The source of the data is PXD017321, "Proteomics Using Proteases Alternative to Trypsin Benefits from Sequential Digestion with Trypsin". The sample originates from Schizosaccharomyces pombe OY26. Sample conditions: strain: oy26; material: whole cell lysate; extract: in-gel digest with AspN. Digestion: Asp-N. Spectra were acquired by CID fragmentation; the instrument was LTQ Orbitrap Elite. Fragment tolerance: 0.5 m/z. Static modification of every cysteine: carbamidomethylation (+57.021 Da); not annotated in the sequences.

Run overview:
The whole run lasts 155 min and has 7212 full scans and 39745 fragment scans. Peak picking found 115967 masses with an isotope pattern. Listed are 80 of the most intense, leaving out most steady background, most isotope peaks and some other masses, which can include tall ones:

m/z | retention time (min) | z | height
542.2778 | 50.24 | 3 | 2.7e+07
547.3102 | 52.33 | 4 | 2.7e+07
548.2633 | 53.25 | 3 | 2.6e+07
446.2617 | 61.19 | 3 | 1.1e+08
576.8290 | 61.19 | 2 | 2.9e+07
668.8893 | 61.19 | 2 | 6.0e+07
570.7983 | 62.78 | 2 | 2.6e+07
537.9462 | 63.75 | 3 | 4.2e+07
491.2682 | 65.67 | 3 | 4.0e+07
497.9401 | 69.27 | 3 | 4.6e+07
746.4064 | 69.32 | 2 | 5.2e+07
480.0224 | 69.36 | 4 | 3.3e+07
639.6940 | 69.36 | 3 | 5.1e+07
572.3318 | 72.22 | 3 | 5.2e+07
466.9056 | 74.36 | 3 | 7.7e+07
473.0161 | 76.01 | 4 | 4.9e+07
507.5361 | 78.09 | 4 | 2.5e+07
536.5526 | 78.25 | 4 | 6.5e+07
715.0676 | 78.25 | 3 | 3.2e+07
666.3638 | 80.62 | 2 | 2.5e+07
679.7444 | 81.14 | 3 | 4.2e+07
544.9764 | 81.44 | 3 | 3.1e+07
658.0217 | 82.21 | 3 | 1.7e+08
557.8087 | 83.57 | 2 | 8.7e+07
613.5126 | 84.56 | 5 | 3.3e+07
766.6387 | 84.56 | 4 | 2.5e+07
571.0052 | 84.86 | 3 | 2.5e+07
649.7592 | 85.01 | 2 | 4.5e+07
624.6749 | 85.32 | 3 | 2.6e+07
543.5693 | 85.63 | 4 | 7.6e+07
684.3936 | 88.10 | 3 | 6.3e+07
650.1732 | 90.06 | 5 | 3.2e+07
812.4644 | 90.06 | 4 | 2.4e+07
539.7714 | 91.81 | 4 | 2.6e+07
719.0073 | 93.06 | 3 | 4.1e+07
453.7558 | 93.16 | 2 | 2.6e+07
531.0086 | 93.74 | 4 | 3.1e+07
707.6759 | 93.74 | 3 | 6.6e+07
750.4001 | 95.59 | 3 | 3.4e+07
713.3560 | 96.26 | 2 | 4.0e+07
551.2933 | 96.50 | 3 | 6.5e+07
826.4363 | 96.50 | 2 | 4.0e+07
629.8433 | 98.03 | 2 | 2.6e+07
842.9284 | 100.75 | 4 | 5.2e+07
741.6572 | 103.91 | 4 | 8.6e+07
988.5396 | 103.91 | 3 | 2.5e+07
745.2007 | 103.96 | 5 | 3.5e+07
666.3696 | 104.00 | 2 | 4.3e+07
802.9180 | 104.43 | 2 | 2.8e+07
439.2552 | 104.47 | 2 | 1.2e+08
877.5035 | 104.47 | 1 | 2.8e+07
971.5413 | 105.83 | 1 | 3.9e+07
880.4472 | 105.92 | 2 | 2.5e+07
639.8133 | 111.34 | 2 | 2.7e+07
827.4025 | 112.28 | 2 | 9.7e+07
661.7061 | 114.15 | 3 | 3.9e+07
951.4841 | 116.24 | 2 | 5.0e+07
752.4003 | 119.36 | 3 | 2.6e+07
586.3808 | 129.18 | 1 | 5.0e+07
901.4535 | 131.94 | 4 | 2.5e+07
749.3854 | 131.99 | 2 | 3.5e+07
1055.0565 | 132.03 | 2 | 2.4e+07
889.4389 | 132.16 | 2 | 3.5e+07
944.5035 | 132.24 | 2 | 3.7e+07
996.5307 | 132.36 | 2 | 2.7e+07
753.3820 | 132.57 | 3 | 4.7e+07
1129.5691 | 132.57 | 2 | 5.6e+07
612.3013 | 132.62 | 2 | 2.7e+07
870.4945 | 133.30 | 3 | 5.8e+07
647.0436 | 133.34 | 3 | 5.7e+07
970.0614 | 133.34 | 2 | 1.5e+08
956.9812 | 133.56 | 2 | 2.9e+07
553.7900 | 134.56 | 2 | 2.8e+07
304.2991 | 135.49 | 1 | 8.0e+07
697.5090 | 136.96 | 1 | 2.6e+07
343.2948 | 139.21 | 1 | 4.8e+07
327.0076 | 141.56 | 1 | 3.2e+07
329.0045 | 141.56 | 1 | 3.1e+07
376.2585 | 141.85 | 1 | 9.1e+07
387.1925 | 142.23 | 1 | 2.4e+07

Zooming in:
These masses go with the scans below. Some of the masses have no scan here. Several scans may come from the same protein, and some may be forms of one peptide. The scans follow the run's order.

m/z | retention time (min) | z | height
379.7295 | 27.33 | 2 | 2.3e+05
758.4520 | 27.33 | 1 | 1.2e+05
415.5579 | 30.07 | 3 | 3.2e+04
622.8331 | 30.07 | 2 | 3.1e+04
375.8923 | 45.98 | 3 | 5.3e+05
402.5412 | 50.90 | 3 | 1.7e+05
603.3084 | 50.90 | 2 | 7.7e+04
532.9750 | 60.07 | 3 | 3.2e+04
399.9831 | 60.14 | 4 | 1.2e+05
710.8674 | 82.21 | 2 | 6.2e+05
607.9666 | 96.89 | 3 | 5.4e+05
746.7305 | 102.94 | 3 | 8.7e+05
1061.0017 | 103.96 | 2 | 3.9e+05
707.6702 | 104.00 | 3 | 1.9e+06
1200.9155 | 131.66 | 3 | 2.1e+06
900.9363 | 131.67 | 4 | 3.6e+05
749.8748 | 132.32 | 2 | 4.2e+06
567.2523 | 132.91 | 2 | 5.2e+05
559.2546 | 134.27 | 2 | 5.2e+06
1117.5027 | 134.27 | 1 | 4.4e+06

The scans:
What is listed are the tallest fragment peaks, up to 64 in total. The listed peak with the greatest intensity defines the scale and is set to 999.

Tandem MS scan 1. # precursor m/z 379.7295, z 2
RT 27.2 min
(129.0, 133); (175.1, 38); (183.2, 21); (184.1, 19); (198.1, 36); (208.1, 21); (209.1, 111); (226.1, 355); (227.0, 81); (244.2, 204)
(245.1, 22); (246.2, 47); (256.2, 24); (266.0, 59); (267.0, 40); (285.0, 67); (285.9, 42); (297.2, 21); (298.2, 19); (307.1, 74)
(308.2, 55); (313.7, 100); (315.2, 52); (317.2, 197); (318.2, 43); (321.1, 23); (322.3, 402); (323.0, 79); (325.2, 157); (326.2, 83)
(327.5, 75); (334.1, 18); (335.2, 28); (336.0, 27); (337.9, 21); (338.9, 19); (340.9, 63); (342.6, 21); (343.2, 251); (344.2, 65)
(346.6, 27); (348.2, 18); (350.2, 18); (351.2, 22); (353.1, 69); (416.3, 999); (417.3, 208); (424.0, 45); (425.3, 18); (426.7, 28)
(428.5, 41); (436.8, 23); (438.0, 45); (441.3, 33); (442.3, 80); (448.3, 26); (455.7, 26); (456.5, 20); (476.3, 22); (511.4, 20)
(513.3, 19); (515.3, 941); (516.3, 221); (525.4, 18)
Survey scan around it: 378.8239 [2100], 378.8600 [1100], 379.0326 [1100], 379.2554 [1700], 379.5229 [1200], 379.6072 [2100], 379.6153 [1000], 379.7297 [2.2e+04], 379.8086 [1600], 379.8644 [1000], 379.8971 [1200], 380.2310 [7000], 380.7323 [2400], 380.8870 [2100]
First choice: DKVVAAR (confidence 99%)
Peak identities:
(129.0, 133) "?"; (175.1, 38) "y1"; (183.2, 21) "?"; (184.1, 19) "?"; (198.1, 36) "?"; (208.1, 21) "?"; (209.1, 111) "?"; (226.1, 355) "b2-18"; (227.0, 81) "?"; (244.2, 204) "b2"
(245.1, 22) "?"; (246.2, 47) "y2"; (256.2, 24) "?"; (266.0, 59) "?"; (267.0, 40) "?"; (285.0, 67) "?"; (285.9, 42) "?"; (297.2, 21) "?"; (298.2, 19) "?"; (307.1, 74) "?"
(308.2, 55) "?"; (313.7, 100) "?"; (315.2, 52) "a3"; (317.2, 197) "y3"; (318.2, 43) "?"; (321.1, 23) "?"; (322.3, 402) "y6(2+)"; (323.0, 79) "?"; (325.2, 157) "b3-18"; (326.2, 83) "?"
(327.5, 75) "?"; (334.1, 18) "?"; (335.2, 28) "?"; (336.0, 27) "?"; (337.9, 21) "?"; (338.9, 19) "?"; (340.9, 63) "?"; (342.6, 21) "?"; (343.2, 251) "b3"; (344.2, 65) "?"
(346.6, 27) "?"; (348.2, 18) "?"; (350.2, 18) "?"; (351.2, 22) "?"; (353.1, 69) "?"; (416.3, 999) "y4"; (417.3, 208) "y4 iso1"; (424.0, 45) "?"; (425.3, 18) "?"; (426.7, 28) "?"
(428.5, 41) "?"; (436.8, 23) "?"; (438.0, 45) "?"; (441.3, 33) "?"; (442.3, 80) "b4"; (448.3, 26) "?"; (455.7, 26) "?"; (456.5, 20) "?"; (476.3, 22) "?"; (511.4, 20) "?"
(513.3, 19) "b5"; (515.3, 941) "y5"; (516.3, 221) "y5 iso1"; (525.4, 18) "?"

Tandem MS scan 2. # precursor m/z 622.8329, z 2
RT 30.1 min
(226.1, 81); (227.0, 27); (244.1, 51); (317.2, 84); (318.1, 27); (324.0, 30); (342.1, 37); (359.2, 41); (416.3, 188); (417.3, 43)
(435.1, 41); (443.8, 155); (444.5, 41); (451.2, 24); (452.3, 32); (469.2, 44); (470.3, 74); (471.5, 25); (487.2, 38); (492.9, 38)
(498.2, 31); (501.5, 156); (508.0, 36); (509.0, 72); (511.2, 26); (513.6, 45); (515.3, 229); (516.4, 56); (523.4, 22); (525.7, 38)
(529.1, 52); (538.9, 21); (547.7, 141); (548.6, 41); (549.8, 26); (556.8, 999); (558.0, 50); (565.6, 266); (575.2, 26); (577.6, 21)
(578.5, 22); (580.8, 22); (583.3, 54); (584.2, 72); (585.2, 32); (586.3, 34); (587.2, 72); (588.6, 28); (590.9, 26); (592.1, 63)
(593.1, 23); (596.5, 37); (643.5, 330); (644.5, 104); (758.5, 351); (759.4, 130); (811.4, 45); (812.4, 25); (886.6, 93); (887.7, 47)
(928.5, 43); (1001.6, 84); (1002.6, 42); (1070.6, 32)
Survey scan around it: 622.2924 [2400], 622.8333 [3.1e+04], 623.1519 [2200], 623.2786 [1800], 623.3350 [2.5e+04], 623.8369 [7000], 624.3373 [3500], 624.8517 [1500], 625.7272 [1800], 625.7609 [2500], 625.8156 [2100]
Relative to scan 1, this peptide measures about 486.21 Da heavier. Recurring here: that scan's y3, y4 and y5. Shifted by that mass, divided by the ion's charge: scan 1's b4 to 928.5 (b8 here), y6(2+) to 565.6 (y10(2+) here).
First choice: DQDKDKVVAAR (confidence 99%)
Peak identities:
(226.1, 81) "b2-18"; (227.0, 27) "?"; (244.1, 51) "b2"; (317.2, 84) "y3"; (318.1, 27) "?"; (324.0, 30) "?"; (342.1, 37) "b3-17"; (359.2, 41) "b3"; (416.3, 188) "y4"; (417.3, 43) "y4 iso1"
(435.1, 41) "?"; (443.8, 155) "y8(2+)"; (444.5, 41) "?"; (451.2, 24) "?"; (452.3, 32) "?"; (469.2, 44) "b4-18"; (470.3, 74) "b4-17"; (471.5, 25) "b4-17 iso1"; (487.2, 38) "b4"; (492.9, 38) "?"
(498.2, 31) "?"; (501.5, 156) "y9(2+)"; (508.0, 36) "?"; (509.0, 72) "?"; (511.2, 26) "?"; (513.6, 45) "?"; (515.3, 229) "y5"; (516.4, 56) "y5 iso1"; (523.4, 22) "?"; (525.7, 38) "?"
(529.1, 52) "?"; (538.9, 21) "?"; (547.7, 141) "?"; (548.6, 41) "?"; (549.8, 26) "?"; (556.8, 999) "?"; (558.0, 50) "?"; (565.6, 266) "y10(2+)"; (575.2, 26) "?"; (577.6, 21) "?"
(578.5, 22) "?"; (580.8, 22) "?"; (583.3, 54) "?"; (584.2, 72) "b5-18"; (585.2, 32) "?"; (586.3, 34) "?"; (587.2, 72) "?"; (588.6, 28) "?"; (590.9, 26) "?"; (592.1, 63) "?"
(593.1, 23) "?"; (596.5, 37) "?"; (643.5, 330) "y6"; (644.5, 104) "y6 iso1"; (758.5, 351) "y7"; (759.4, 130) "y7 iso1"; (811.4, 45) "b7-18"; (812.4, 25) "?"; (886.6, 93) "y8"; (887.7, 47) "y8 iso1"
(928.5, 43) "b8"; (1001.6, 84) "y9"; (1002.6, 42) "y9 iso1"; (1070.6, 32) "b10"

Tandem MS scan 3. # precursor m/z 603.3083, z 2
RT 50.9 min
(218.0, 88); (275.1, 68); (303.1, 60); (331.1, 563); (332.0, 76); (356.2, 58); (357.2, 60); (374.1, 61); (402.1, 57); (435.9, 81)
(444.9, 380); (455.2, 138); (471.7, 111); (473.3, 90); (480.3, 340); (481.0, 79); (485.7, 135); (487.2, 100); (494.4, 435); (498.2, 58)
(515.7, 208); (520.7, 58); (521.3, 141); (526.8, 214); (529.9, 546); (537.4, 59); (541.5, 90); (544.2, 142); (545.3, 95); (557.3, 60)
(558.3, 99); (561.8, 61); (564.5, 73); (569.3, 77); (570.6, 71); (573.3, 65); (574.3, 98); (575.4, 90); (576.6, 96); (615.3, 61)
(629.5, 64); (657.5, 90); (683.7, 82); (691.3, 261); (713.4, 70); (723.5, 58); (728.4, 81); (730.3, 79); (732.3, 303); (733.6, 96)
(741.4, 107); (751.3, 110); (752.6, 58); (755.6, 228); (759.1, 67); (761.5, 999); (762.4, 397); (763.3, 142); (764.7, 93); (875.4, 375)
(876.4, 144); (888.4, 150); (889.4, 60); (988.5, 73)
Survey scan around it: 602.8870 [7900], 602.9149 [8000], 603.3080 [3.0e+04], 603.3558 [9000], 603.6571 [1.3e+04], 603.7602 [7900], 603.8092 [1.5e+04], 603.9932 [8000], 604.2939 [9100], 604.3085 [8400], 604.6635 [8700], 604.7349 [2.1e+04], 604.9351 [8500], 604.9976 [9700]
First choice: CGILAVHHVAE (confidence 99%)
Peak identities:
(218.0, 88) "b2"; (275.1, 68) "?"; (303.1, 60) "a3"; (331.1, 563) "b3"; (332.0, 76) "?"; (356.2, 58) "?"; (357.2, 60) "?"; (374.1, 61) "?"; (402.1, 57) "?"; (435.9, 81) "?"
(444.9, 380) "b8(2+)"; (455.2, 138) "y4"; (471.7, 111) "?"; (473.3, 90) "?"; (480.3, 340) "?"; (481.0, 79) "?"; (485.7, 135) "?"; (487.2, 100) "a5"; (494.4, 435) "b9(2+)"; (498.2, 58) "b5-17"
(515.7, 208) "?"; (520.7, 58) "?"; (521.3, 141) "?"; (526.8, 214) "?"; (529.9, 546) "b10(2+)"; (537.4, 59) "?"; (541.5, 90) "?"; (544.2, 142) "?"; (545.3, 95) "?"; (557.3, 60) "?"
(558.3, 99) "?"; (561.8, 61) "?"; (564.5, 73) "?"; (569.3, 77) "?"; (570.6, 71) "?"; (573.3, 65) "?"; (574.3, 98) "?"; (575.4, 90) "?"; (576.6, 96) "?"; (615.3, 61) "?"
(629.5, 64) "?"; (657.5, 90) "?"; (683.7, 82) "?"; (691.3, 261) "y6"; (713.4, 70) "?"; (723.5, 58) "?"; (728.4, 81) "?"; (730.3, 79) "?"; (732.3, 303) "?"; (733.6, 96) "?"
(741.4, 107) "?"; (751.3, 110) "b7"; (752.6, 58) "?"; (755.6, 228) "?"; (759.1, 67) "?"; (761.5, 999) "?"; (762.4, 397) "y7"; (763.3, 142) "y7 iso1"; (764.7, 93) "?"; (875.4, 375) "y8"
(876.4, 144) "y8 iso1"; (888.4, 150) "b8"; (889.4, 60) "b8 iso1"; (988.5, 73) "y9"

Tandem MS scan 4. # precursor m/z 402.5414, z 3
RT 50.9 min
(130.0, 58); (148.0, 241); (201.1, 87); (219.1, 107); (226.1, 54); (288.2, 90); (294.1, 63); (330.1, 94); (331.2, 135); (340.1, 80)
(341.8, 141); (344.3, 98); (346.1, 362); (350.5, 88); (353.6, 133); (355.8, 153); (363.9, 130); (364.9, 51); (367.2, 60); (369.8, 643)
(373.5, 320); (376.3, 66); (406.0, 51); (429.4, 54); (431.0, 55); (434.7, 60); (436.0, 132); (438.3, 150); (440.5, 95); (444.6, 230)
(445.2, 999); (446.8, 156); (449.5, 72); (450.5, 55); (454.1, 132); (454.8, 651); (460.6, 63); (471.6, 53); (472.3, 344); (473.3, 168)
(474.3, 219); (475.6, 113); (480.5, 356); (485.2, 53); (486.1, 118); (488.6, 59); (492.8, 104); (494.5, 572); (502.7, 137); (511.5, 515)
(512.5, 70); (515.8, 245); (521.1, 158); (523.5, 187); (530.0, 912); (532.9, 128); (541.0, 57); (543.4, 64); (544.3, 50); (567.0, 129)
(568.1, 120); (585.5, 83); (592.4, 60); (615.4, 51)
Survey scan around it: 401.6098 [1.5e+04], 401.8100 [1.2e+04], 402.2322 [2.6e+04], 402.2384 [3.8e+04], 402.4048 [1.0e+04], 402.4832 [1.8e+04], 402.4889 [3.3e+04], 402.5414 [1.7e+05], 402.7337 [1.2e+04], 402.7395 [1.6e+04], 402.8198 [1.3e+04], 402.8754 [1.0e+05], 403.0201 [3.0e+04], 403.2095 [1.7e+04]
Same neutral mass as scan 3, at another charge and at about the same time. Shared peaks include scan 3's b3, b8(2+), b9(2+) and b10(2+).
First choice: CGILAVHHVAE (confidence 99%)
Peak identities:
(130.0, 58) "y1-18"; (148.0, 241) "y1"; (201.1, 87) "?"; (219.1, 107) "y2"; (226.1, 54) "?"; (288.2, 90) "?"; (294.1, 63) "?"; (330.1, 94) "?"; (331.2, 135) "b3"; (340.1, 80) "?"
(341.8, 141) "?"; (344.3, 98) "?"; (346.1, 362) "y6(2+)"; (350.5, 88) "?"; (353.6, 133) "?"; (355.8, 153) "?"; (363.9, 130) "?"; (364.9, 51) "?"; (367.2, 60) "?"; (369.8, 643) "?"
(373.5, 320) "?"; (376.3, 66) "b7(2+)"; (406.0, 51) "?"; (429.4, 54) "?"; (431.0, 55) "?"; (434.7, 60) "?"; (436.0, 132) "?"; (438.3, 150) "y8(2+)"; (440.5, 95) "?"; (444.6, 230) "?"
(445.2, 999) "b8(2+)"; (446.8, 156) "?"; (449.5, 72) "?"; (450.5, 55) "?"; (454.1, 132) "?"; (454.8, 651) "?"; (460.6, 63) "?"; (471.6, 53) "?"; (472.3, 344) "?"; (473.3, 168) "?"
(474.3, 219) "?"; (475.6, 113) "?"; (480.5, 356) "?"; (485.2, 53) "?"; (486.1, 118) "?"; (488.6, 59) "?"; (492.8, 104) "?"; (494.5, 572) "b9(2+)"; (502.7, 137) "?"; (511.5, 515) "?"
(512.5, 70) "?"; (515.8, 245) "?"; (521.1, 158) "?"; (523.5, 187) "y10(2+)"; (530.0, 912) "b10(2+)"; (532.9, 128) "?"; (541.0, 57) "?"; (543.4, 64) "?"; (544.3, 50) "?"; (567.0, 129) "?"
(568.1, 120) "?"; (585.5, 83) "?"; (592.4, 60) "y5"; (615.4, 51) "?"

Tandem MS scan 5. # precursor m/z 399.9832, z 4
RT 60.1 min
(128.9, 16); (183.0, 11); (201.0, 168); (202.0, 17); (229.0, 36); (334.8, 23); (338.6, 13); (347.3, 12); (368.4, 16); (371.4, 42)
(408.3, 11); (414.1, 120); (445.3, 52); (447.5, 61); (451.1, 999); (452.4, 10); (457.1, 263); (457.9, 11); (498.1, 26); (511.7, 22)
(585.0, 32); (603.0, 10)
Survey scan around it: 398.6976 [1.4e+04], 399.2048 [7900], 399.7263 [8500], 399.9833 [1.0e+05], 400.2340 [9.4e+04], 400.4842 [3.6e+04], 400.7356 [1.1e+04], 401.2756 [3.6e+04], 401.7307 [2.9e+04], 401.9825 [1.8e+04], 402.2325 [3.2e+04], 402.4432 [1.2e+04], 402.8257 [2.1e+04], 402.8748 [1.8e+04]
First choice: DIEAFKPKALHLSK (confidence 99%)
Peak identities:
(128.9, 16) "?"; (183.0, 11) "?"; (201.0, 168) "a2"; (202.0, 17) "?"; (229.0, 36) "b2"; (334.8, 23) "y6(2+)"; (338.6, 13) "?"; (347.3, 12) "?"; (368.4, 16) "?"; (371.4, 42) "?"
(408.3, 11) "?"; (414.1, 120) "y11(3+)"; (445.3, 52) "?"; (447.5, 61) "y8(2+)"; (451.1, 999) "y12-18(3+)"; (452.4, 10) "?"; (457.1, 263) "y12(3+) or b8-17(2+)"; (457.9, 11) "?"; (498.1, 26) "?"; (511.7, 22) "y9(2+)"
(585.0, 32) "y10(2+)"; (603.0, 10) "?"

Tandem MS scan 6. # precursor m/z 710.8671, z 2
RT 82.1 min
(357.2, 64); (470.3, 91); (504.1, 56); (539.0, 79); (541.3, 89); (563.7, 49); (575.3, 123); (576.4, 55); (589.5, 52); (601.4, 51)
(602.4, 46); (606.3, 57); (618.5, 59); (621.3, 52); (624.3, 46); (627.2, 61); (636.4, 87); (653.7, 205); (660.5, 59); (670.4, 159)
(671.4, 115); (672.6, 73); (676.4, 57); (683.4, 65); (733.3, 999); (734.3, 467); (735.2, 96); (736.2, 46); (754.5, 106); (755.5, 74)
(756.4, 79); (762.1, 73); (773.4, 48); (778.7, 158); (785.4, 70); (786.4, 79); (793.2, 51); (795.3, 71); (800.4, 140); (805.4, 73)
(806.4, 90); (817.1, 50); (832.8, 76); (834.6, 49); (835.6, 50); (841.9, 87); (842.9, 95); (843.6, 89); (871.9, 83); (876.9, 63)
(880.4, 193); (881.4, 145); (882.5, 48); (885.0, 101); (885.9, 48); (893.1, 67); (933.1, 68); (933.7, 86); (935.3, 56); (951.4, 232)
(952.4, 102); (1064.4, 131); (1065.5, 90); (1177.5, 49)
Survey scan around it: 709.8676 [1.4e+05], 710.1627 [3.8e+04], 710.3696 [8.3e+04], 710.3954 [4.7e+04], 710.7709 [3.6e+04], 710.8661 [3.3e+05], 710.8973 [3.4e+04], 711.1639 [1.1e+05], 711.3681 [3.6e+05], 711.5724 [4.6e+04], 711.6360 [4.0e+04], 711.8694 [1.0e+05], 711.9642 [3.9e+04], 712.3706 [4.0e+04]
First choice: DKIIAFPPGHYY (confidence 99%)
Peak identities:
(357.2, 64) "b3"; (470.3, 91) "b4"; (504.1, 56) "?"; (539.0, 79) "?"; (541.3, 89) "b5"; (563.7, 49) "?"; (575.3, 123) "?"; (576.4, 55) "?"; (589.5, 52) "?"; (601.4, 51) "?"
(602.4, 46) "?"; (606.3, 57) "?"; (618.5, 59) "?"; (621.3, 52) "?"; (624.3, 46) "?"; (627.2, 61) "?"; (636.4, 87) "?"; (653.7, 205) "?"; (660.5, 59) "?"; (670.4, 159) "b6-18"
(671.4, 115) "?"; (672.6, 73) "?"; (676.4, 57) "?"; (683.4, 65) "?"; (733.3, 999) "y6"; (734.3, 467) "y6 iso1"; (735.2, 96) "?"; (736.2, 46) "?"; (754.5, 106) "?"; (755.5, 74) "?"
(756.4, 79) "?"; (762.1, 73) "?"; (773.4, 48) "?"; (778.7, 158) "?"; (785.4, 70) "b7"; (786.4, 79) "?"; (793.2, 51) "?"; (795.3, 71) "?"; (800.4, 140) "?"; (805.4, 73) "?"
(806.4, 90) "?"; (817.1, 50) "?"; (832.8, 76) "?"; (834.6, 49) "?"; (835.6, 50) "?"; (841.9, 87) "?"; (842.9, 95) "?"; (843.6, 89) "?"; (871.9, 83) "?"; (876.9, 63) "?"
(880.4, 193) "y7"; (881.4, 145) "?"; (882.5, 48) "b8"; (885.0, 101) "?"; (885.9, 48) "?"; (893.1, 67) "?"; (933.1, 68) "?"; (933.7, 86) "?"; (935.3, 56) "?"; (951.4, 232) "y8"
(952.4, 102) "y8 iso1"; (1064.4, 131) "y9"; (1065.5, 90) "y9 iso1"; (1177.5, 49) "y10"

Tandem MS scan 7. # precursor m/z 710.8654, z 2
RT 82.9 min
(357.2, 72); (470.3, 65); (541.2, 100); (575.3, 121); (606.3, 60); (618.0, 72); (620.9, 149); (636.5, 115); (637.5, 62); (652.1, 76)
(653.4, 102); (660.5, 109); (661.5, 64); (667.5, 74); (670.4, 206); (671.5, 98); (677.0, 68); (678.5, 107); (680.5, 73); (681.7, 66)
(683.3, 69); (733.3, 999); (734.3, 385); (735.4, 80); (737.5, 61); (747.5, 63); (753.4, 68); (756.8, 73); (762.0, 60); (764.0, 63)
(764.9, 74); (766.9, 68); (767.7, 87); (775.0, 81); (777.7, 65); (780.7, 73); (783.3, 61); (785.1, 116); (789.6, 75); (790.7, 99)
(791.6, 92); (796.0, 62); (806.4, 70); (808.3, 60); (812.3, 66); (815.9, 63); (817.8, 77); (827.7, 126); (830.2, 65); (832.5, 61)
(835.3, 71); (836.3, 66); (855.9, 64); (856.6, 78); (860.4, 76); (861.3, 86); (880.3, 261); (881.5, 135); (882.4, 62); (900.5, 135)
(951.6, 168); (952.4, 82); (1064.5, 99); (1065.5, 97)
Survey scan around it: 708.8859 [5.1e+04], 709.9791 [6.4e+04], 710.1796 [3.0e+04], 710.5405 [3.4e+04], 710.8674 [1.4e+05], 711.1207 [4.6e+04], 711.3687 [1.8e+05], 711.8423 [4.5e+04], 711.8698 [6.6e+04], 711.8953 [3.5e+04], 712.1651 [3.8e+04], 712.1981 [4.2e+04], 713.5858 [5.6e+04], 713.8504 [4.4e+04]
The same precursor as scan 6. The peaks in common include scan 6's b3, b4, b5, y6, y7, y8 and y9.
First choice: DKIIAFPPGHYY (confidence 99%)
Peak identities:
(357.2, 72) "b3"; (470.3, 65) "b4"; (541.2, 100) "b5"; (575.3, 121) "?"; (606.3, 60) "?"; (618.0, 72) "?"; (620.9, 149) "?"; (636.5, 115) "y5"; (637.5, 62) "y5 iso1"; (652.1, 76) "?"
(653.4, 102) "y11(2+)"; (660.5, 109) "?"; (661.5, 64) "?"; (667.5, 74) "?"; (670.4, 206) "b6-18"; (671.5, 98) "b6-18 iso1"; (677.0, 68) "?"; (678.5, 107) "?"; (680.5, 73) "?"; (681.7, 66) "?"
(683.3, 69) "?"; (733.3, 999) "y6"; (734.3, 385) "y6 iso1"; (735.4, 80) "?"; (737.5, 61) "?"; (747.5, 63) "?"; (753.4, 68) "?"; (756.8, 73) "?"; (762.0, 60) "?"; (764.0, 63) "?"
(764.9, 74) "?"; (766.9, 68) "?"; (767.7, 87) "?"; (775.0, 81) "?"; (777.7, 65) "?"; (780.7, 73) "?"; (783.3, 61) "?"; (785.1, 116) "?"; (789.6, 75) "?"; (790.7, 99) "?"
(791.6, 92) "?"; (796.0, 62) "?"; (806.4, 70) "?"; (808.3, 60) "?"; (812.3, 66) "?"; (815.9, 63) "?"; (817.8, 77) "?"; (827.7, 126) "?"; (830.2, 65) "?"; (832.5, 61) "?"
(835.3, 71) "?"; (836.3, 66) "?"; (855.9, 64) "?"; (856.6, 78) "?"; (860.4, 76) "?"; (861.3, 86) "?"; (880.3, 261) "y7"; (881.5, 135) "y7 iso1"; (882.4, 62) "?"; (900.5, 135) "?"
(951.6, 168) "y8"; (952.4, 82) "y8 iso1"; (1064.5, 99) "y9"; (1065.5, 97) "?"

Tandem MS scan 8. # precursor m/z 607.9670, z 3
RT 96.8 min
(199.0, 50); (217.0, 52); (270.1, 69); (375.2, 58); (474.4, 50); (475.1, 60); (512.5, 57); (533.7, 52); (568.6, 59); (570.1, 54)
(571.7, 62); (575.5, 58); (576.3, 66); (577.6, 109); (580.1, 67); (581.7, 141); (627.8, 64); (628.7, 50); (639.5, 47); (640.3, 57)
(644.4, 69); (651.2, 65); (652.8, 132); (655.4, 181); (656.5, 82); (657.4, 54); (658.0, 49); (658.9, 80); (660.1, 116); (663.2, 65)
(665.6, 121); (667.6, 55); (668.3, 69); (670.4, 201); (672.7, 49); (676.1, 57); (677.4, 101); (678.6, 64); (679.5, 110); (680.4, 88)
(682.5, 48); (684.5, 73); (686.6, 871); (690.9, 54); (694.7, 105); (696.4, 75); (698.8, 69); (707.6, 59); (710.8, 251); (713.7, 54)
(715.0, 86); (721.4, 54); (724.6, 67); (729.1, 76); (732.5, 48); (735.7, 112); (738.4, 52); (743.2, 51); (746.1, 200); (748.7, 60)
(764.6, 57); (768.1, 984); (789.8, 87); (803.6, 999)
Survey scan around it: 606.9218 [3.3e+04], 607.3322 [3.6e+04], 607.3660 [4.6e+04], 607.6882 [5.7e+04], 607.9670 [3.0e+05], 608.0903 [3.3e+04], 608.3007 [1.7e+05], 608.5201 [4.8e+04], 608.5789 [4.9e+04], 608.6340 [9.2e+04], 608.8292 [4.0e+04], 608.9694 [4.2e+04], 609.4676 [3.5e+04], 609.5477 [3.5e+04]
First choice: DTAYFASELKALHPVC (confidence 99%)
Peak identities:
(199.0, 50) "?"; (217.0, 52) "b2"; (270.1, 69) "?"; (375.2, 58) "y3"; (474.4, 50) "?"; (475.1, 60) "?"; (512.5, 57) "?"; (533.7, 52) "?"; (568.6, 59) "?"; (570.1, 54) "?"
(571.7, 62) "?"; (575.5, 58) "?"; (576.3, 66) "?"; (577.6, 109) "y10(2+)"; (580.1, 67) "?"; (581.7, 141) "?"; (627.8, 64) "?"; (628.7, 50) "?"; (639.5, 47) "?"; (640.3, 57) "?"
(644.4, 69) "?"; (651.2, 65) "?"; (652.8, 132) "?"; (655.4, 181) "?"; (656.5, 82) "?"; (657.4, 54) "?"; (658.0, 49) "?"; (658.9, 80) "?"; (660.1, 116) "?"; (663.2, 65) "?"
(665.6, 121) "?"; (667.6, 55) "?"; (668.3, 69) "?"; (670.4, 201) "?"; (672.7, 49) "?"; (676.1, 57) "?"; (677.4, 101) "y12-18(2+)"; (678.6, 64) "?"; (679.5, 110) "?"; (680.4, 88) "?"
(682.5, 48) "?"; (684.5, 73) "?"; (686.6, 871) "y12(2+)"; (690.9, 54) "?"; (694.7, 105) "?"; (696.4, 75) "y6"; (698.8, 69) "?"; (707.6, 59) "?"; (710.8, 251) "?"; (713.7, 54) "?"
(715.0, 86) "?"; (721.4, 54) "?"; (724.6, 67) "?"; (729.1, 76) "?"; (732.5, 48) "?"; (735.7, 112) "?"; (738.4, 52) "?"; (743.2, 51) "?"; (746.1, 200) "?"; (748.7, 60) "?"
(764.6, 57) "?"; (768.1, 984) "y13(2+)"; (789.8, 87) "?"; (803.6, 999) "y14(2+)"

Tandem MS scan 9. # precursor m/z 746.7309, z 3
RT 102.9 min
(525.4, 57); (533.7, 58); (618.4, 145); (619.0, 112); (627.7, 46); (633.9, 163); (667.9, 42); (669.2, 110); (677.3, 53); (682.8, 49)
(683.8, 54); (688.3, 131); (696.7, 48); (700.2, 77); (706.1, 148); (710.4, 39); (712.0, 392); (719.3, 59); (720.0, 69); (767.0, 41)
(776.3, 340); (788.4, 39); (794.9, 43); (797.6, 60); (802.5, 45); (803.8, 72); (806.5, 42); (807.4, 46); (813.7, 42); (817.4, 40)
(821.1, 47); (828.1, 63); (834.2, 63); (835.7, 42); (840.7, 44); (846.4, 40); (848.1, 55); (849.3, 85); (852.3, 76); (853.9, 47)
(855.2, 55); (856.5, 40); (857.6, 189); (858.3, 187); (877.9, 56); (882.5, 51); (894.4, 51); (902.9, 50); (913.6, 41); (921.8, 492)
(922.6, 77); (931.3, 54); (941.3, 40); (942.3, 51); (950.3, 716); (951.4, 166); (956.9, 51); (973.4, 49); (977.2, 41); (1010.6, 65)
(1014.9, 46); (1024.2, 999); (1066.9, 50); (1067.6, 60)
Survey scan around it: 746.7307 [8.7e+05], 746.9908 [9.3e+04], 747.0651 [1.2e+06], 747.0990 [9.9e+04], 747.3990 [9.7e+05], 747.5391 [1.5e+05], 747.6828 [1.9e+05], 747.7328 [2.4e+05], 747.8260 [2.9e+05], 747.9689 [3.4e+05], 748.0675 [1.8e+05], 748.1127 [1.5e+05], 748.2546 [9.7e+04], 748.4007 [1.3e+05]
First choice: DKVVAARDPIGITTLYQGFSS (confidence 99%)
Peak identities:
(525.4, 57) "?"; (533.7, 58) "?"; (618.4, 145) "b12(2+)"; (619.0, 112) "?"; (627.7, 46) "?"; (633.9, 163) "b18(3+)"; (667.9, 42) "?"; (669.2, 110) "b13(2+)"; (677.3, 53) "?"; (682.8, 49) "?"
(683.8, 54) "?"; (688.3, 131) "y6"; (696.7, 48) "?"; (700.2, 77) "?"; (706.1, 148) "?"; (710.4, 39) "?"; (712.0, 392) "b20(3+)"; (719.3, 59) "?"; (720.0, 69) "?"; (767.0, 41) "?"
(776.3, 340) "b15(2+)"; (788.4, 39) "?"; (794.9, 43) "?"; (797.6, 60) "?"; (802.5, 45) "?"; (803.8, 72) "?"; (806.5, 42) "?"; (807.4, 46) "?"; (813.7, 42) "?"; (817.4, 40) "?"
(821.1, 47) "?"; (828.1, 63) "?"; (834.2, 63) "?"; (835.7, 42) "?"; (840.7, 44) "?"; (846.4, 40) "?"; (848.1, 55) "?"; (849.3, 85) "?"; (852.3, 76) "?"; (853.9, 47) "?"
(855.2, 55) "?"; (856.5, 40) "?"; (857.6, 189) "b16(2+)"; (858.3, 187) "?"; (877.9, 56) "?"; (882.5, 51) "?"; (894.4, 51) "?"; (902.9, 50) "?"; (913.6, 41) "?"; (921.8, 492) "b17(2+)"
(922.6, 77) "?"; (931.3, 54) "?"; (941.3, 40) "?"; (942.3, 51) "?"; (950.3, 716) "b18(2+)"; (951.4, 166) "?"; (956.9, 51) "?"; (973.4, 49) "?"; (977.2, 41) "?"; (1010.6, 65) "?"
(1014.9, 46) "?"; (1024.2, 999) "?"; (1066.9, 50) "?"; (1067.6, 60) "?"

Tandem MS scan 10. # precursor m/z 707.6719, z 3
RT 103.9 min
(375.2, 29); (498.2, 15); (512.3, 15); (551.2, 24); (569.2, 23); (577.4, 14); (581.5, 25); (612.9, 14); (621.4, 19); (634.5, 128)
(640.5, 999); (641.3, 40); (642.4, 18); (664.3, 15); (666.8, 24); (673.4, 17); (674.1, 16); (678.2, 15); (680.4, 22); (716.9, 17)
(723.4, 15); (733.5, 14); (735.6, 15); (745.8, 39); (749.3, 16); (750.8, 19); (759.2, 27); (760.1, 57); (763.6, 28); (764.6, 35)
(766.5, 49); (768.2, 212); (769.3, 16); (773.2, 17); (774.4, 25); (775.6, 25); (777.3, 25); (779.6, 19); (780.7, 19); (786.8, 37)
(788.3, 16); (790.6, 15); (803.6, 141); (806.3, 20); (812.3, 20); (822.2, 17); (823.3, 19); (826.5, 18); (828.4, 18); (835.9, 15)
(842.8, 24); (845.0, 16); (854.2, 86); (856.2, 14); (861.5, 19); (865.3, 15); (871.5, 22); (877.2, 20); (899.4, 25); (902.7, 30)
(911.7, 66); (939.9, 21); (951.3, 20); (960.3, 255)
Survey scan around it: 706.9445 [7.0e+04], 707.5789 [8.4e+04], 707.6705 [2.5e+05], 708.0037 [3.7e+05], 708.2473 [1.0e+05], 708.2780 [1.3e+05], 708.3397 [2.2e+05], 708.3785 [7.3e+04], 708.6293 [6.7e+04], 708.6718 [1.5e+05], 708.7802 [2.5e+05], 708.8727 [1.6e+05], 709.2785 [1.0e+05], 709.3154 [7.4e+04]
Compared with scan 8, this peptide measures about 299.11 Da heavier. Shared peaks include scan 8's y3, y13(2+) and y14(2+).
First choice: DSPDTAYFASELKALHPVC (confidence 99%)
Peak identities:
(375.2, 29) "y3"; (498.2, 15) "?"; (512.3, 15) "?"; (551.2, 24) "?"; (569.2, 23) "?"; (577.4, 14) "?"; (581.5, 25) "?"; (612.9, 14) "?"; (621.4, 19) "?"; (634.5, 128) "y17-18(3+)"
(640.5, 999) "y17(3+) or b12-18(2+)"; (641.3, 40) "?"; (642.4, 18) "?"; (664.3, 15) "?"; (666.8, 24) "?"; (673.4, 17) "?"; (674.1, 16) "?"; (678.2, 15) "?"; (680.4, 22) "?"; (716.9, 17) "?"
(723.4, 15) "?"; (733.5, 14) "?"; (735.6, 15) "?"; (745.8, 39) "?"; (749.3, 16) "?"; (750.8, 19) "?"; (759.2, 27) "?"; (760.1, 57) "?"; (763.6, 28) "?"; (764.6, 35) "?"
(766.5, 49) "?"; (768.2, 212) "y13(2+)"; (769.3, 16) "?"; (773.2, 17) "?"; (774.4, 25) "?"; (775.6, 25) "?"; (777.3, 25) "?"; (779.6, 19) "?"; (780.7, 19) "?"; (786.8, 37) "?"
(788.3, 16) "?"; (790.6, 15) "?"; (803.6, 141) "y14(2+)"; (806.3, 20) "?"; (812.3, 20) "?"; (822.2, 17) "?"; (823.3, 19) "?"; (826.5, 18) "?"; (828.4, 18) "?"; (835.9, 15) "?"
(842.8, 24) "?"; (845.0, 16) "?"; (854.2, 86) "y15(2+)"; (856.2, 14) "?"; (861.5, 19) "?"; (865.3, 15) "?"; (871.5, 22) "?"; (877.2, 20) "?"; (899.4, 25) "?"; (902.7, 30) "?"
(911.7, 66) "y16(2+)"; (939.9, 21) "?"; (951.3, 20) "?"; (960.3, 255) "y17(2+)"

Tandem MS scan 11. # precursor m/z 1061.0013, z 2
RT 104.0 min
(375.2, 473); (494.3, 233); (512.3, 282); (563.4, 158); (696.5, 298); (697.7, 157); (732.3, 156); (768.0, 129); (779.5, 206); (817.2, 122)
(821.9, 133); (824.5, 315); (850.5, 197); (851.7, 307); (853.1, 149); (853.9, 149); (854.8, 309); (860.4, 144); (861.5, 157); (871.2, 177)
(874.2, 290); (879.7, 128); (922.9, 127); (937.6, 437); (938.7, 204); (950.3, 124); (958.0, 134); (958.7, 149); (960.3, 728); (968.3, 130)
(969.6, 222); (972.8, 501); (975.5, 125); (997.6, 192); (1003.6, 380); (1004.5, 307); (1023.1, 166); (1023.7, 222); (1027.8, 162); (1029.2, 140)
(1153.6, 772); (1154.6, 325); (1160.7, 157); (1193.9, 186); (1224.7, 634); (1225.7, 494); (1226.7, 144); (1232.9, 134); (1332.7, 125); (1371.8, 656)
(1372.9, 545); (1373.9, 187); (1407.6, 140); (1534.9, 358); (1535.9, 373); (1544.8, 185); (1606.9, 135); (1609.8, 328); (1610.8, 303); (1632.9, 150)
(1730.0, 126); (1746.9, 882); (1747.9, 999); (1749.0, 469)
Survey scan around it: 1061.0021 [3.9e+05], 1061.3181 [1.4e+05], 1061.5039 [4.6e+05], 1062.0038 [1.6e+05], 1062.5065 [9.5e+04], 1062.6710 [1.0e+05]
Same neutral mass as scan 10, at another charge and at about the same time. The peaks in common include that scan's y3, y13(2+), y15(2+) and y17(2+).
First choice: DSPDTAYFASELKALHPVC (confidence 99%)
Peak identities:
(375.2, 473) "y3"; (494.3, 233) "y4-18"; (512.3, 282) "y4"; (563.4, 158) "?"; (696.5, 298) "y6"; (697.7, 157) "y6 iso1"; (732.3, 156) "b7-18"; (768.0, 129) "y13(2+)"; (779.5, 206) "?"; (817.2, 122) "?"
(821.9, 133) "?"; (824.5, 315) "y7"; (850.5, 197) "?"; (851.7, 307) "?"; (853.1, 149) "?"; (853.9, 149) "y15(2+)"; (854.8, 309) "?"; (860.4, 144) "?"; (861.5, 157) "?"; (871.2, 177) "?"
(874.2, 290) "?"; (879.7, 128) "?"; (922.9, 127) "?"; (937.6, 437) "y8"; (938.7, 204) "y8 iso1"; (950.3, 124) "?"; (958.0, 134) "?"; (958.7, 149) "?"; (960.3, 728) "y17(2+)"; (968.3, 130) "?"
(969.6, 222) "?"; (972.8, 501) "?"; (975.5, 125) "?"; (997.6, 192) "?"; (1003.6, 380) "y18(2+)"; (1004.5, 307) "?"; (1023.1, 166) "?"; (1023.7, 222) "?"; (1027.8, 162) "?"; (1029.2, 140) "?"
(1153.6, 772) "y10"; (1154.6, 325) "y10 iso1"; (1160.7, 157) "?"; (1193.9, 186) "?"; (1224.7, 634) "y11"; (1225.7, 494) "y11 iso1"; (1226.7, 144) "?"; (1232.9, 134) "?"; (1332.7, 125) "?"; (1371.8, 656) "y12"
(1372.9, 545) "y12 iso1"; (1373.9, 187) "?"; (1407.6, 140) "b13-18"; (1534.9, 358) "y13"; (1535.9, 373) "y13 iso1"; (1544.8, 185) "?"; (1606.9, 135) "?"; (1609.8, 328) "b15"; (1610.8, 303) "b15 iso1"; (1632.9, 150) "?"
(1730.0, 126) "b16-17"; (1746.9, 882) "b16"; (1747.9, 999) "b16 iso1"; (1749.0, 469) "?"

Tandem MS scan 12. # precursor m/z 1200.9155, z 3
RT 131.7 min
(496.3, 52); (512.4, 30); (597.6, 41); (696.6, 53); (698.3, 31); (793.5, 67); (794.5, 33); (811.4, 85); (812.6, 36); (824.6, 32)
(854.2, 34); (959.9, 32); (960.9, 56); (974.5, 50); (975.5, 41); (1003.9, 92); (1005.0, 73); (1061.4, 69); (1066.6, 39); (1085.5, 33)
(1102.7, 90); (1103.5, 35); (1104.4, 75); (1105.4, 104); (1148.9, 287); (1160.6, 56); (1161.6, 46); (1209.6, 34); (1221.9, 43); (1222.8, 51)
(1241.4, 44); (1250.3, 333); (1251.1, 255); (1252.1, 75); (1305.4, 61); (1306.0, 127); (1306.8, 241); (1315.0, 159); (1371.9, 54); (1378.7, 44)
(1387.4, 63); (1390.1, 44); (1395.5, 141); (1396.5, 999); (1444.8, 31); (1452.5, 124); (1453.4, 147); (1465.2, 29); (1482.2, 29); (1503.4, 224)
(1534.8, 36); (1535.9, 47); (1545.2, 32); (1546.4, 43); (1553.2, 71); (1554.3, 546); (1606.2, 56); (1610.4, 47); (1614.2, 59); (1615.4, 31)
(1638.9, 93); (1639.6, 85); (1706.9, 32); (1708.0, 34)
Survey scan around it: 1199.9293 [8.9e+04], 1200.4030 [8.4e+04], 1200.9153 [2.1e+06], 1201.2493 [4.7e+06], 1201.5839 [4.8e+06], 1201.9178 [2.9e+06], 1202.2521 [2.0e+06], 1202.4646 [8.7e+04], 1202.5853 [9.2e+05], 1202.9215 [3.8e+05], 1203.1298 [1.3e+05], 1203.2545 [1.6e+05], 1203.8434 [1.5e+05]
Compared with scan 11, this peptide measures about 1479.74 Da heavier. The peaks in common include scan 11's y4, y6, y7, y12, y13, y15(2+) and y18(2+).
First choice: DPIGITTLYQGFSSDSPDTAYFASELKALHPVC (confidence 99%)
Peak identities:
(496.3, 52) "b5"; (512.4, 30) "y4"; (597.6, 41) "b6"; (696.6, 53) "y6"; (698.3, 31) "b7"; (793.5, 67) "b8-18"; (794.5, 33) "b8-18 iso1"; (811.4, 85) "b8"; (812.6, 36) "b8 iso1"; (824.6, 32) "y7"
(854.2, 34) "y15(2+)"; (959.9, 32) "?"; (960.9, 56) "?"; (974.5, 50) "b9"; (975.5, 41) "?"; (1003.9, 92) "y18(2+)"; (1005.0, 73) "?"; (1061.4, 69) "?"; (1066.6, 39) "y9"; (1085.5, 33) "?"
(1102.7, 90) "b10"; (1103.5, 35) "b10 iso1"; (1104.4, 75) "?"; (1105.4, 104) "?"; (1148.9, 287) "?"; (1160.6, 56) "?"; (1161.6, 46) "?"; (1209.6, 34) "?"; (1221.9, 43) "y22(2+)"; (1222.8, 51) "?"
(1241.4, 44) "?"; (1250.3, 333) "y23(2+)"; (1251.1, 255) "?"; (1252.1, 75) "?"; (1305.4, 61) "?"; (1306.0, 127) "y24-17(2+)"; (1306.8, 241) "b12"; (1315.0, 159) "?"; (1371.9, 54) "y12"; (1378.7, 44) "?"
(1387.4, 63) "?"; (1390.1, 44) "?"; (1395.5, 141) "y25(2+)"; (1396.5, 999) "?"; (1444.8, 31) "?"; (1452.5, 124) "y26(2+)"; (1453.4, 147) "b27(2+)"; (1465.2, 29) "?"; (1482.2, 29) "?"; (1503.4, 224) "?"
(1534.8, 36) "y13"; (1535.9, 47) "?"; (1545.2, 32) "?"; (1546.4, 43) "?"; (1553.2, 71) "?"; (1554.3, 546) "?"; (1606.2, 56) "?"; (1610.4, 47) "?"; (1614.2, 59) "?"; (1615.4, 31) "?"
(1638.9, 93) "?"; (1639.6, 85) "?"; (1706.9, 32) "y15"; (1708.0, 34) "y15 iso1"

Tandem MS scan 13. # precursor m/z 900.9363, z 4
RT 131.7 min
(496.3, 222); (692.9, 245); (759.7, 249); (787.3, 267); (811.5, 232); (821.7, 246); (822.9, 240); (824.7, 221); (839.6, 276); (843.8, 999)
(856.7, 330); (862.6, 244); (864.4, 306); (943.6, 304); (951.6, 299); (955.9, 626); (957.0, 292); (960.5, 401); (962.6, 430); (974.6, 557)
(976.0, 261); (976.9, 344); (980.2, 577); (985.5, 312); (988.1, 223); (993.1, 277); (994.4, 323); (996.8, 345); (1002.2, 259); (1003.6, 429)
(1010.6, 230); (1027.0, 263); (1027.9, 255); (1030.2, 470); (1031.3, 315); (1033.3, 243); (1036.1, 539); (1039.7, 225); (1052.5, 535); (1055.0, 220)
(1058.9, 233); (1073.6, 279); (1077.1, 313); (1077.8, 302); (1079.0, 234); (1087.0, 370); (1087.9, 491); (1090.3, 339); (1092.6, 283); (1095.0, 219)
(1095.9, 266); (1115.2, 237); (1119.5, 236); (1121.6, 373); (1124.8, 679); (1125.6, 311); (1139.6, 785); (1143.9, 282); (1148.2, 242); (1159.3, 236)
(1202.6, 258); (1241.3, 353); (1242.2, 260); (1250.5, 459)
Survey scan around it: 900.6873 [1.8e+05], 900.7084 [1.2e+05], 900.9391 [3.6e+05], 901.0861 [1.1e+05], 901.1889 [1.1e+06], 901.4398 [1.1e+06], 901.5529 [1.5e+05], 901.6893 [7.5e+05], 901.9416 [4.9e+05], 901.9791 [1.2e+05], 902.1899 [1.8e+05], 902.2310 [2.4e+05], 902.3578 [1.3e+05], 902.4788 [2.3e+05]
The same neutral mass as scan 12, in a different charge state and at about the same time. Recurring here: scan 12's b5, b8, b9, y18(2+) and y23(2+).
First choice: DPIGITTLYQGFSSDSPDTAYFASELKALHPVC (confidence 90%)
Peak identities:
(496.3, 222) "b5"; (692.9, 245) "?"; (759.7, 249) "?"; (787.3, 267) "?"; (811.5, 232) "b8"; (821.7, 246) "?"; (822.9, 240) "?"; (824.7, 221) "?"; (839.6, 276) "?"; (843.8, 999) "?"
(856.7, 330) "?"; (862.6, 244) "?"; (864.4, 306) "?"; (943.6, 304) "?"; (951.6, 299) "?"; (955.9, 626) "?"; (957.0, 292) "?"; (960.5, 401) "?"; (962.6, 430) "?"; (974.6, 557) "b9"
(976.0, 261) "?"; (976.9, 344) "?"; (980.2, 577) "?"; (985.5, 312) "?"; (988.1, 223) "?"; (993.1, 277) "?"; (994.4, 323) "?"; (996.8, 345) "?"; (1002.2, 259) "?"; (1003.6, 429) "y18(2+)"
(1010.6, 230) "?"; (1027.0, 263) "?"; (1027.9, 255) "?"; (1030.2, 470) "?"; (1031.3, 315) "?"; (1033.3, 243) "?"; (1036.1, 539) "y28(3+)"; (1039.7, 225) "?"; (1052.5, 535) "?"; (1055.0, 220) "?"
(1058.9, 233) "?"; (1073.6, 279) "?"; (1077.1, 313) "?"; (1077.8, 302) "?"; (1079.0, 234) "?"; (1087.0, 370) "?"; (1087.9, 491) "?"; (1090.3, 339) "?"; (1092.6, 283) "y30(3+)"; (1095.0, 219) "?"
(1095.9, 266) "?"; (1115.2, 237) "?"; (1119.5, 236) "?"; (1121.6, 373) "?"; (1124.8, 679) "?"; (1125.6, 311) "?"; (1139.6, 785) "?"; (1143.9, 282) "?"; (1148.2, 242) "y21(2+)"; (1159.3, 236) "?"
(1202.6, 258) "?"; (1241.3, 353) "?"; (1242.2, 260) "?"; (1250.5, 459) "y23(2+)"

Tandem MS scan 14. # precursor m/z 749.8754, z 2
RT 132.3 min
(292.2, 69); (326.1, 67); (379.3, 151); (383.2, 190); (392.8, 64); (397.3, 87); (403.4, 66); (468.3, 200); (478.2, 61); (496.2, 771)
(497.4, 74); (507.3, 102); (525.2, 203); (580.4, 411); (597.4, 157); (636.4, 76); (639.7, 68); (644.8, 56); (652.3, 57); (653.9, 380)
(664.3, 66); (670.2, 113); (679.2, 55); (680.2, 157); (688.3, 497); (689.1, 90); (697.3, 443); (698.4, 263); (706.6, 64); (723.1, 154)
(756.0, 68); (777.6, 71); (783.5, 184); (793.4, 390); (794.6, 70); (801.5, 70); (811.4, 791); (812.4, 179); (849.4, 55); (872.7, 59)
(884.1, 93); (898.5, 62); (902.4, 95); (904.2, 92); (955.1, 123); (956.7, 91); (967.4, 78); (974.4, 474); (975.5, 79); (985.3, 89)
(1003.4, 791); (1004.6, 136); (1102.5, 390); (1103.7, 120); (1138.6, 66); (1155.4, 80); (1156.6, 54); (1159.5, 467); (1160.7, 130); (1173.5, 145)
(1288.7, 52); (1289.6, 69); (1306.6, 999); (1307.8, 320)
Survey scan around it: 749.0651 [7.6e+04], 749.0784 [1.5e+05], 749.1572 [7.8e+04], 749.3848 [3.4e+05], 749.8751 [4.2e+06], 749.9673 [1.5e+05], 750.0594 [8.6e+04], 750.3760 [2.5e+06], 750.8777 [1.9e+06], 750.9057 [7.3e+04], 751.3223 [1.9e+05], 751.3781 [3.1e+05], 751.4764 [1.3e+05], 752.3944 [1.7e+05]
Compared with scan 13, this peptide measures about 2101.98 Da lighter. The peaks in common include that scan's b5, b8 and b9.
First choice: DPIGITTLYQGFSS (confidence 99%)
Peak identities:
(292.2, 69) "?"; (326.1, 67) "b3"; (379.3, 151) "?"; (383.2, 190) "b4"; (392.8, 64) "?"; (397.3, 87) "y4"; (403.4, 66) "?"; (468.3, 200) "a5"; (478.2, 61) "b5-18"; (496.2, 771) "b5"
(497.4, 74) "b5 iso1"; (507.3, 102) "y5-18"; (525.2, 203) "y5"; (580.4, 411) "?"; (597.4, 157) "b6"; (636.4, 76) "?"; (639.7, 68) "?"; (644.8, 56) "?"; (652.3, 57) "?"; (653.9, 380) "?"
(664.3, 66) "?"; (670.2, 113) "y6-18"; (679.2, 55) "?"; (680.2, 157) "b7-18"; (688.3, 497) "y6"; (689.1, 90) "?"; (697.3, 443) "?"; (698.4, 263) "?"; (706.6, 64) "?"; (723.1, 154) "?"
(756.0, 68) "?"; (777.6, 71) "?"; (783.5, 184) "?"; (793.4, 390) "b8-18"; (794.6, 70) "b8-18 iso1"; (801.5, 70) "y7"; (811.4, 791) "b8"; (812.4, 179) "b8 iso1"; (849.4, 55) "?"; (872.7, 59) "?"
(884.1, 93) "?"; (898.5, 62) "?"; (902.4, 95) "y8"; (904.2, 92) "?"; (955.1, 123) "?"; (956.7, 91) "?"; (967.4, 78) "?"; (974.4, 474) "b9"; (975.5, 79) "b9 iso1"; (985.3, 89) "y9-18"
(1003.4, 791) "y9"; (1004.6, 136) "y9 iso1"; (1102.5, 390) "b10"; (1103.7, 120) "?"; (1138.6, 66) "?"; (1155.4, 80) "y11-18"; (1156.6, 54) "?"; (1159.5, 467) "b11"; (1160.7, 130) "?"; (1173.5, 145) "y11"
(1288.7, 52) "b12-18"; (1289.6, 69) "b12-17"; (1306.6, 999) "b12"; (1307.8, 320) "?"

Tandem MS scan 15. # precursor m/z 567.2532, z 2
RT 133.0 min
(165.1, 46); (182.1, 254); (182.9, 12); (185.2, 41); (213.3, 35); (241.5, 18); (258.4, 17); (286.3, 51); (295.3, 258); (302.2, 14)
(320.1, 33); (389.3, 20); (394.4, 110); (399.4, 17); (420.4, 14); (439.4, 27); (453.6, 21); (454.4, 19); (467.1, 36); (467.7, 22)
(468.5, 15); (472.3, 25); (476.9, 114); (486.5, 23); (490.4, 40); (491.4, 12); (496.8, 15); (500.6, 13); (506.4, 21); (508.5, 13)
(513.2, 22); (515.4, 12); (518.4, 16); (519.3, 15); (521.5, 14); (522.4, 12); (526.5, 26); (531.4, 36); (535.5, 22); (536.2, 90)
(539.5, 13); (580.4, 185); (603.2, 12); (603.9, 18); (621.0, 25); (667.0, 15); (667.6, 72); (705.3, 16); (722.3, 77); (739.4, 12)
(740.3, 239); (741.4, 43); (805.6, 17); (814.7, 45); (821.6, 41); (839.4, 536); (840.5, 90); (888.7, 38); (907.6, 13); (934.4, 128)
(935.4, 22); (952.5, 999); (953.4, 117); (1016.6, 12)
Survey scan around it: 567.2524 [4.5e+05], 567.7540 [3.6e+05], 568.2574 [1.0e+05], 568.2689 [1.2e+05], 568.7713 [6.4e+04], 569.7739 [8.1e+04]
First choice: DGM(ox)FSWVLY (confidence 99%)
Peak identities:
(165.1, 46) "?"; (182.1, 254) "y1"; (182.9, 12) "?"; (185.2, 41) "?"; (213.3, 35) "?"; (241.5, 18) "?"; (258.4, 17) "?"; (286.3, 51) "?"; (295.3, 258) "y2"; (302.2, 14) "?"
(320.1, 33) "b3"; (389.3, 20) "?"; (394.4, 110) "y3"; (399.4, 17) "?"; (420.4, 14) "?"; (439.4, 27) "?"; (453.6, 21) "?"; (454.4, 19) "?"; (467.1, 36) "b4"; (467.7, 22) "?"
(468.5, 15) "?"; (472.3, 25) "?"; (476.9, 114) "?"; (486.5, 23) "?"; (490.4, 40) "?"; (491.4, 12) "?"; (496.8, 15) "?"; (500.6, 13) "?"; (506.4, 21) "?"; (508.5, 13) "?"
(513.2, 22) "?"; (515.4, 12) "?"; (518.4, 16) "?"; (519.3, 15) "?"; (521.5, 14) "?"; (522.4, 12) "?"; (526.5, 26) "?"; (531.4, 36) "?"; (535.5, 22) "?"; (536.2, 90) "b5-18"
(539.5, 13) "?"; (580.4, 185) "y4"; (603.2, 12) "?"; (603.9, 18) "?"; (621.0, 25) "?"; (667.0, 15) "?"; (667.6, 72) "y5"; (705.3, 16) "?"; (722.3, 77) "b6-18"; (739.4, 12) "?"
(740.3, 239) "b6"; (741.4, 43) "b6 iso1"; (805.6, 17) "?"; (814.7, 45) "?"; (821.6, 41) "b7-18"; (839.4, 536) "b7"; (840.5, 90) "b7 iso1"; (888.7, 38) "?"; (907.6, 13) "?"; (934.4, 128) "b8-18"
(935.4, 22) "b8-18 iso1"; (952.5, 999) "b8"; (953.4, 117) "b8 iso1"; (1016.6, 12) "?"

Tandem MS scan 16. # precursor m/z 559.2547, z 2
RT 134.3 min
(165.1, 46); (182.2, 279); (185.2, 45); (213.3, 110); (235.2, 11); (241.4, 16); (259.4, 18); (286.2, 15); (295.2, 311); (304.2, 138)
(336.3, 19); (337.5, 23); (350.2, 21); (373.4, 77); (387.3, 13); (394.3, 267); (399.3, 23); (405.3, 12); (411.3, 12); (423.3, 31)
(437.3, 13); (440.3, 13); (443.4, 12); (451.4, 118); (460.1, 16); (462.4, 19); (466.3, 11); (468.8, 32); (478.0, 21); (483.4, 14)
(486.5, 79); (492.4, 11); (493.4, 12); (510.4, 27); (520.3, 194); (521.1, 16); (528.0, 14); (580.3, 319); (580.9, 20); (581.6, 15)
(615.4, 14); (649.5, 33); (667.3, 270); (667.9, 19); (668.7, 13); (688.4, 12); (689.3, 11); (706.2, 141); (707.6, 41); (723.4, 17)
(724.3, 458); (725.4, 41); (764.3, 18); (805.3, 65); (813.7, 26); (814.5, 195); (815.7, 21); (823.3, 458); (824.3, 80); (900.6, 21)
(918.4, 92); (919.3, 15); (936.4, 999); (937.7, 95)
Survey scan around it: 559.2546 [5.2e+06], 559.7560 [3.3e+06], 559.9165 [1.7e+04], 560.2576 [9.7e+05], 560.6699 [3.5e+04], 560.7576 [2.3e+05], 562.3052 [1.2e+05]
Relative to scan 15, this peptide measures about 16.00 Da lighter. Recurring here: scan 15's y1, y2, y3, y4 and y5. Shifted by that mass: that scan's b3 to 304.2, b4 to 451.4, b6 to 724.3, b7 to 823.3, b8 to 936.4.
First choice: DGMFSWVLY (confidence 99%)
Peak identities:
(165.1, 46) "y1-17"; (182.2, 279) "y1"; (185.2, 45) "?"; (213.3, 110) "?"; (235.2, 11) "?"; (241.4, 16) "?"; (259.4, 18) "?"; (286.2, 15) "?"; (295.2, 311) "y2"; (304.2, 138) "b3"
(336.3, 19) "?"; (337.5, 23) "?"; (350.2, 21) "?"; (373.4, 77) "?"; (387.3, 13) "?"; (394.3, 267) "y3"; (399.3, 23) "?"; (405.3, 12) "?"; (411.3, 12) "?"; (423.3, 31) "?"
(437.3, 13) "?"; (440.3, 13) "?"; (443.4, 12) "?"; (451.4, 118) "b4"; (460.1, 16) "?"; (462.4, 19) "?"; (466.3, 11) "?"; (468.8, 32) "?"; (478.0, 21) "?"; (483.4, 14) "?"
(486.5, 79) "?"; (492.4, 11) "?"; (493.4, 12) "?"; (510.4, 27) "?"; (520.3, 194) "b5-18"; (521.1, 16) "b5-18 iso1"; (528.0, 14) "?"; (580.3, 319) "y4"; (580.9, 20) "?"; (581.6, 15) "?"
(615.4, 14) "?"; (649.5, 33) "y5-18"; (667.3, 270) "y5"; (667.9, 19) "?"; (668.7, 13) "?"; (688.4, 12) "?"; (689.3, 11) "?"; (706.2, 141) "b6-18"; (707.6, 41) "?"; (723.4, 17) "?"
(724.3, 458) "b6"; (725.4, 41) "b6 iso1"; (764.3, 18) "?"; (805.3, 65) "b7-18"; (813.7, 26) "?"; (814.5, 195) "y6"; (815.7, 21) "?"; (823.3, 458) "b7"; (824.3, 80) "b7 iso1"; (900.6, 21) "?"
(918.4, 92) "b8-18"; (919.3, 15) "b8-18 iso1"; (936.4, 999) "b8"; (937.7, 95) "?"

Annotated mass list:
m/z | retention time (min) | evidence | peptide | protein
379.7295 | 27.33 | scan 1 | DKVVAAR | asn1
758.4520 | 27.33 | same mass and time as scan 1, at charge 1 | DKVVAAR | asn1
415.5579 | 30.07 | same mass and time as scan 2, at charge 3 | DQDKDKVVAAR | asn1
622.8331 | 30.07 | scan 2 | DQDKDKVVAAR | asn1
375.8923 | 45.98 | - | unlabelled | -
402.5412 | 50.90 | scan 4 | CGILAVHHVAE | asn1
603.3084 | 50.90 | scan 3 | CGILAVHHVAE | asn1
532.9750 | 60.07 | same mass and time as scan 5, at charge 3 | DIEAFKPKALHLSK | asn1
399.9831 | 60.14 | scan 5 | DIEAFKPKALHLSK | asn1
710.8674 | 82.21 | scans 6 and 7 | DKIIAFPPGHYY | asn1
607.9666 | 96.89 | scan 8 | DTAYFASELKALHPVC | asn1
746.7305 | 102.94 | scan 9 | DKVVAARDPIGITTLYQGFSS | asn1
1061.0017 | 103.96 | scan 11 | DSPDTAYFASELKALHPVC | asn1
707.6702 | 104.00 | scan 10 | DSPDTAYFASELKALHPVC | asn1
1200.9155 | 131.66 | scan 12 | DPIGITTLYQGFSSDSPDTAYFASELKALHPVC | asn1
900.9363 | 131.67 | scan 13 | DPIGITTLYQGFSSDSPDTAYFASELKALHPVC | asn1
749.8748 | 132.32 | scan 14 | DPIGITTLYQGFSS | asn1
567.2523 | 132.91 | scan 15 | DGM(ox)FSWVLY | asn1
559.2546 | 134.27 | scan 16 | DGMFSWVLY | asn1
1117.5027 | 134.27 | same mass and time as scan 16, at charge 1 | DGMFSWVLY | asn1

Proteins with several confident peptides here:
- Scans 1, 2, 3, 4, 5, 6, 7, 8, 9, 10, 11, 12, 13, 14, 15 and 16: 11 peptides of Probable asparagine synthetase [glutamine-hydrolyzing] (asn1, P78753). These scans cover residues 2-26 and 119-183 of its 557 residues.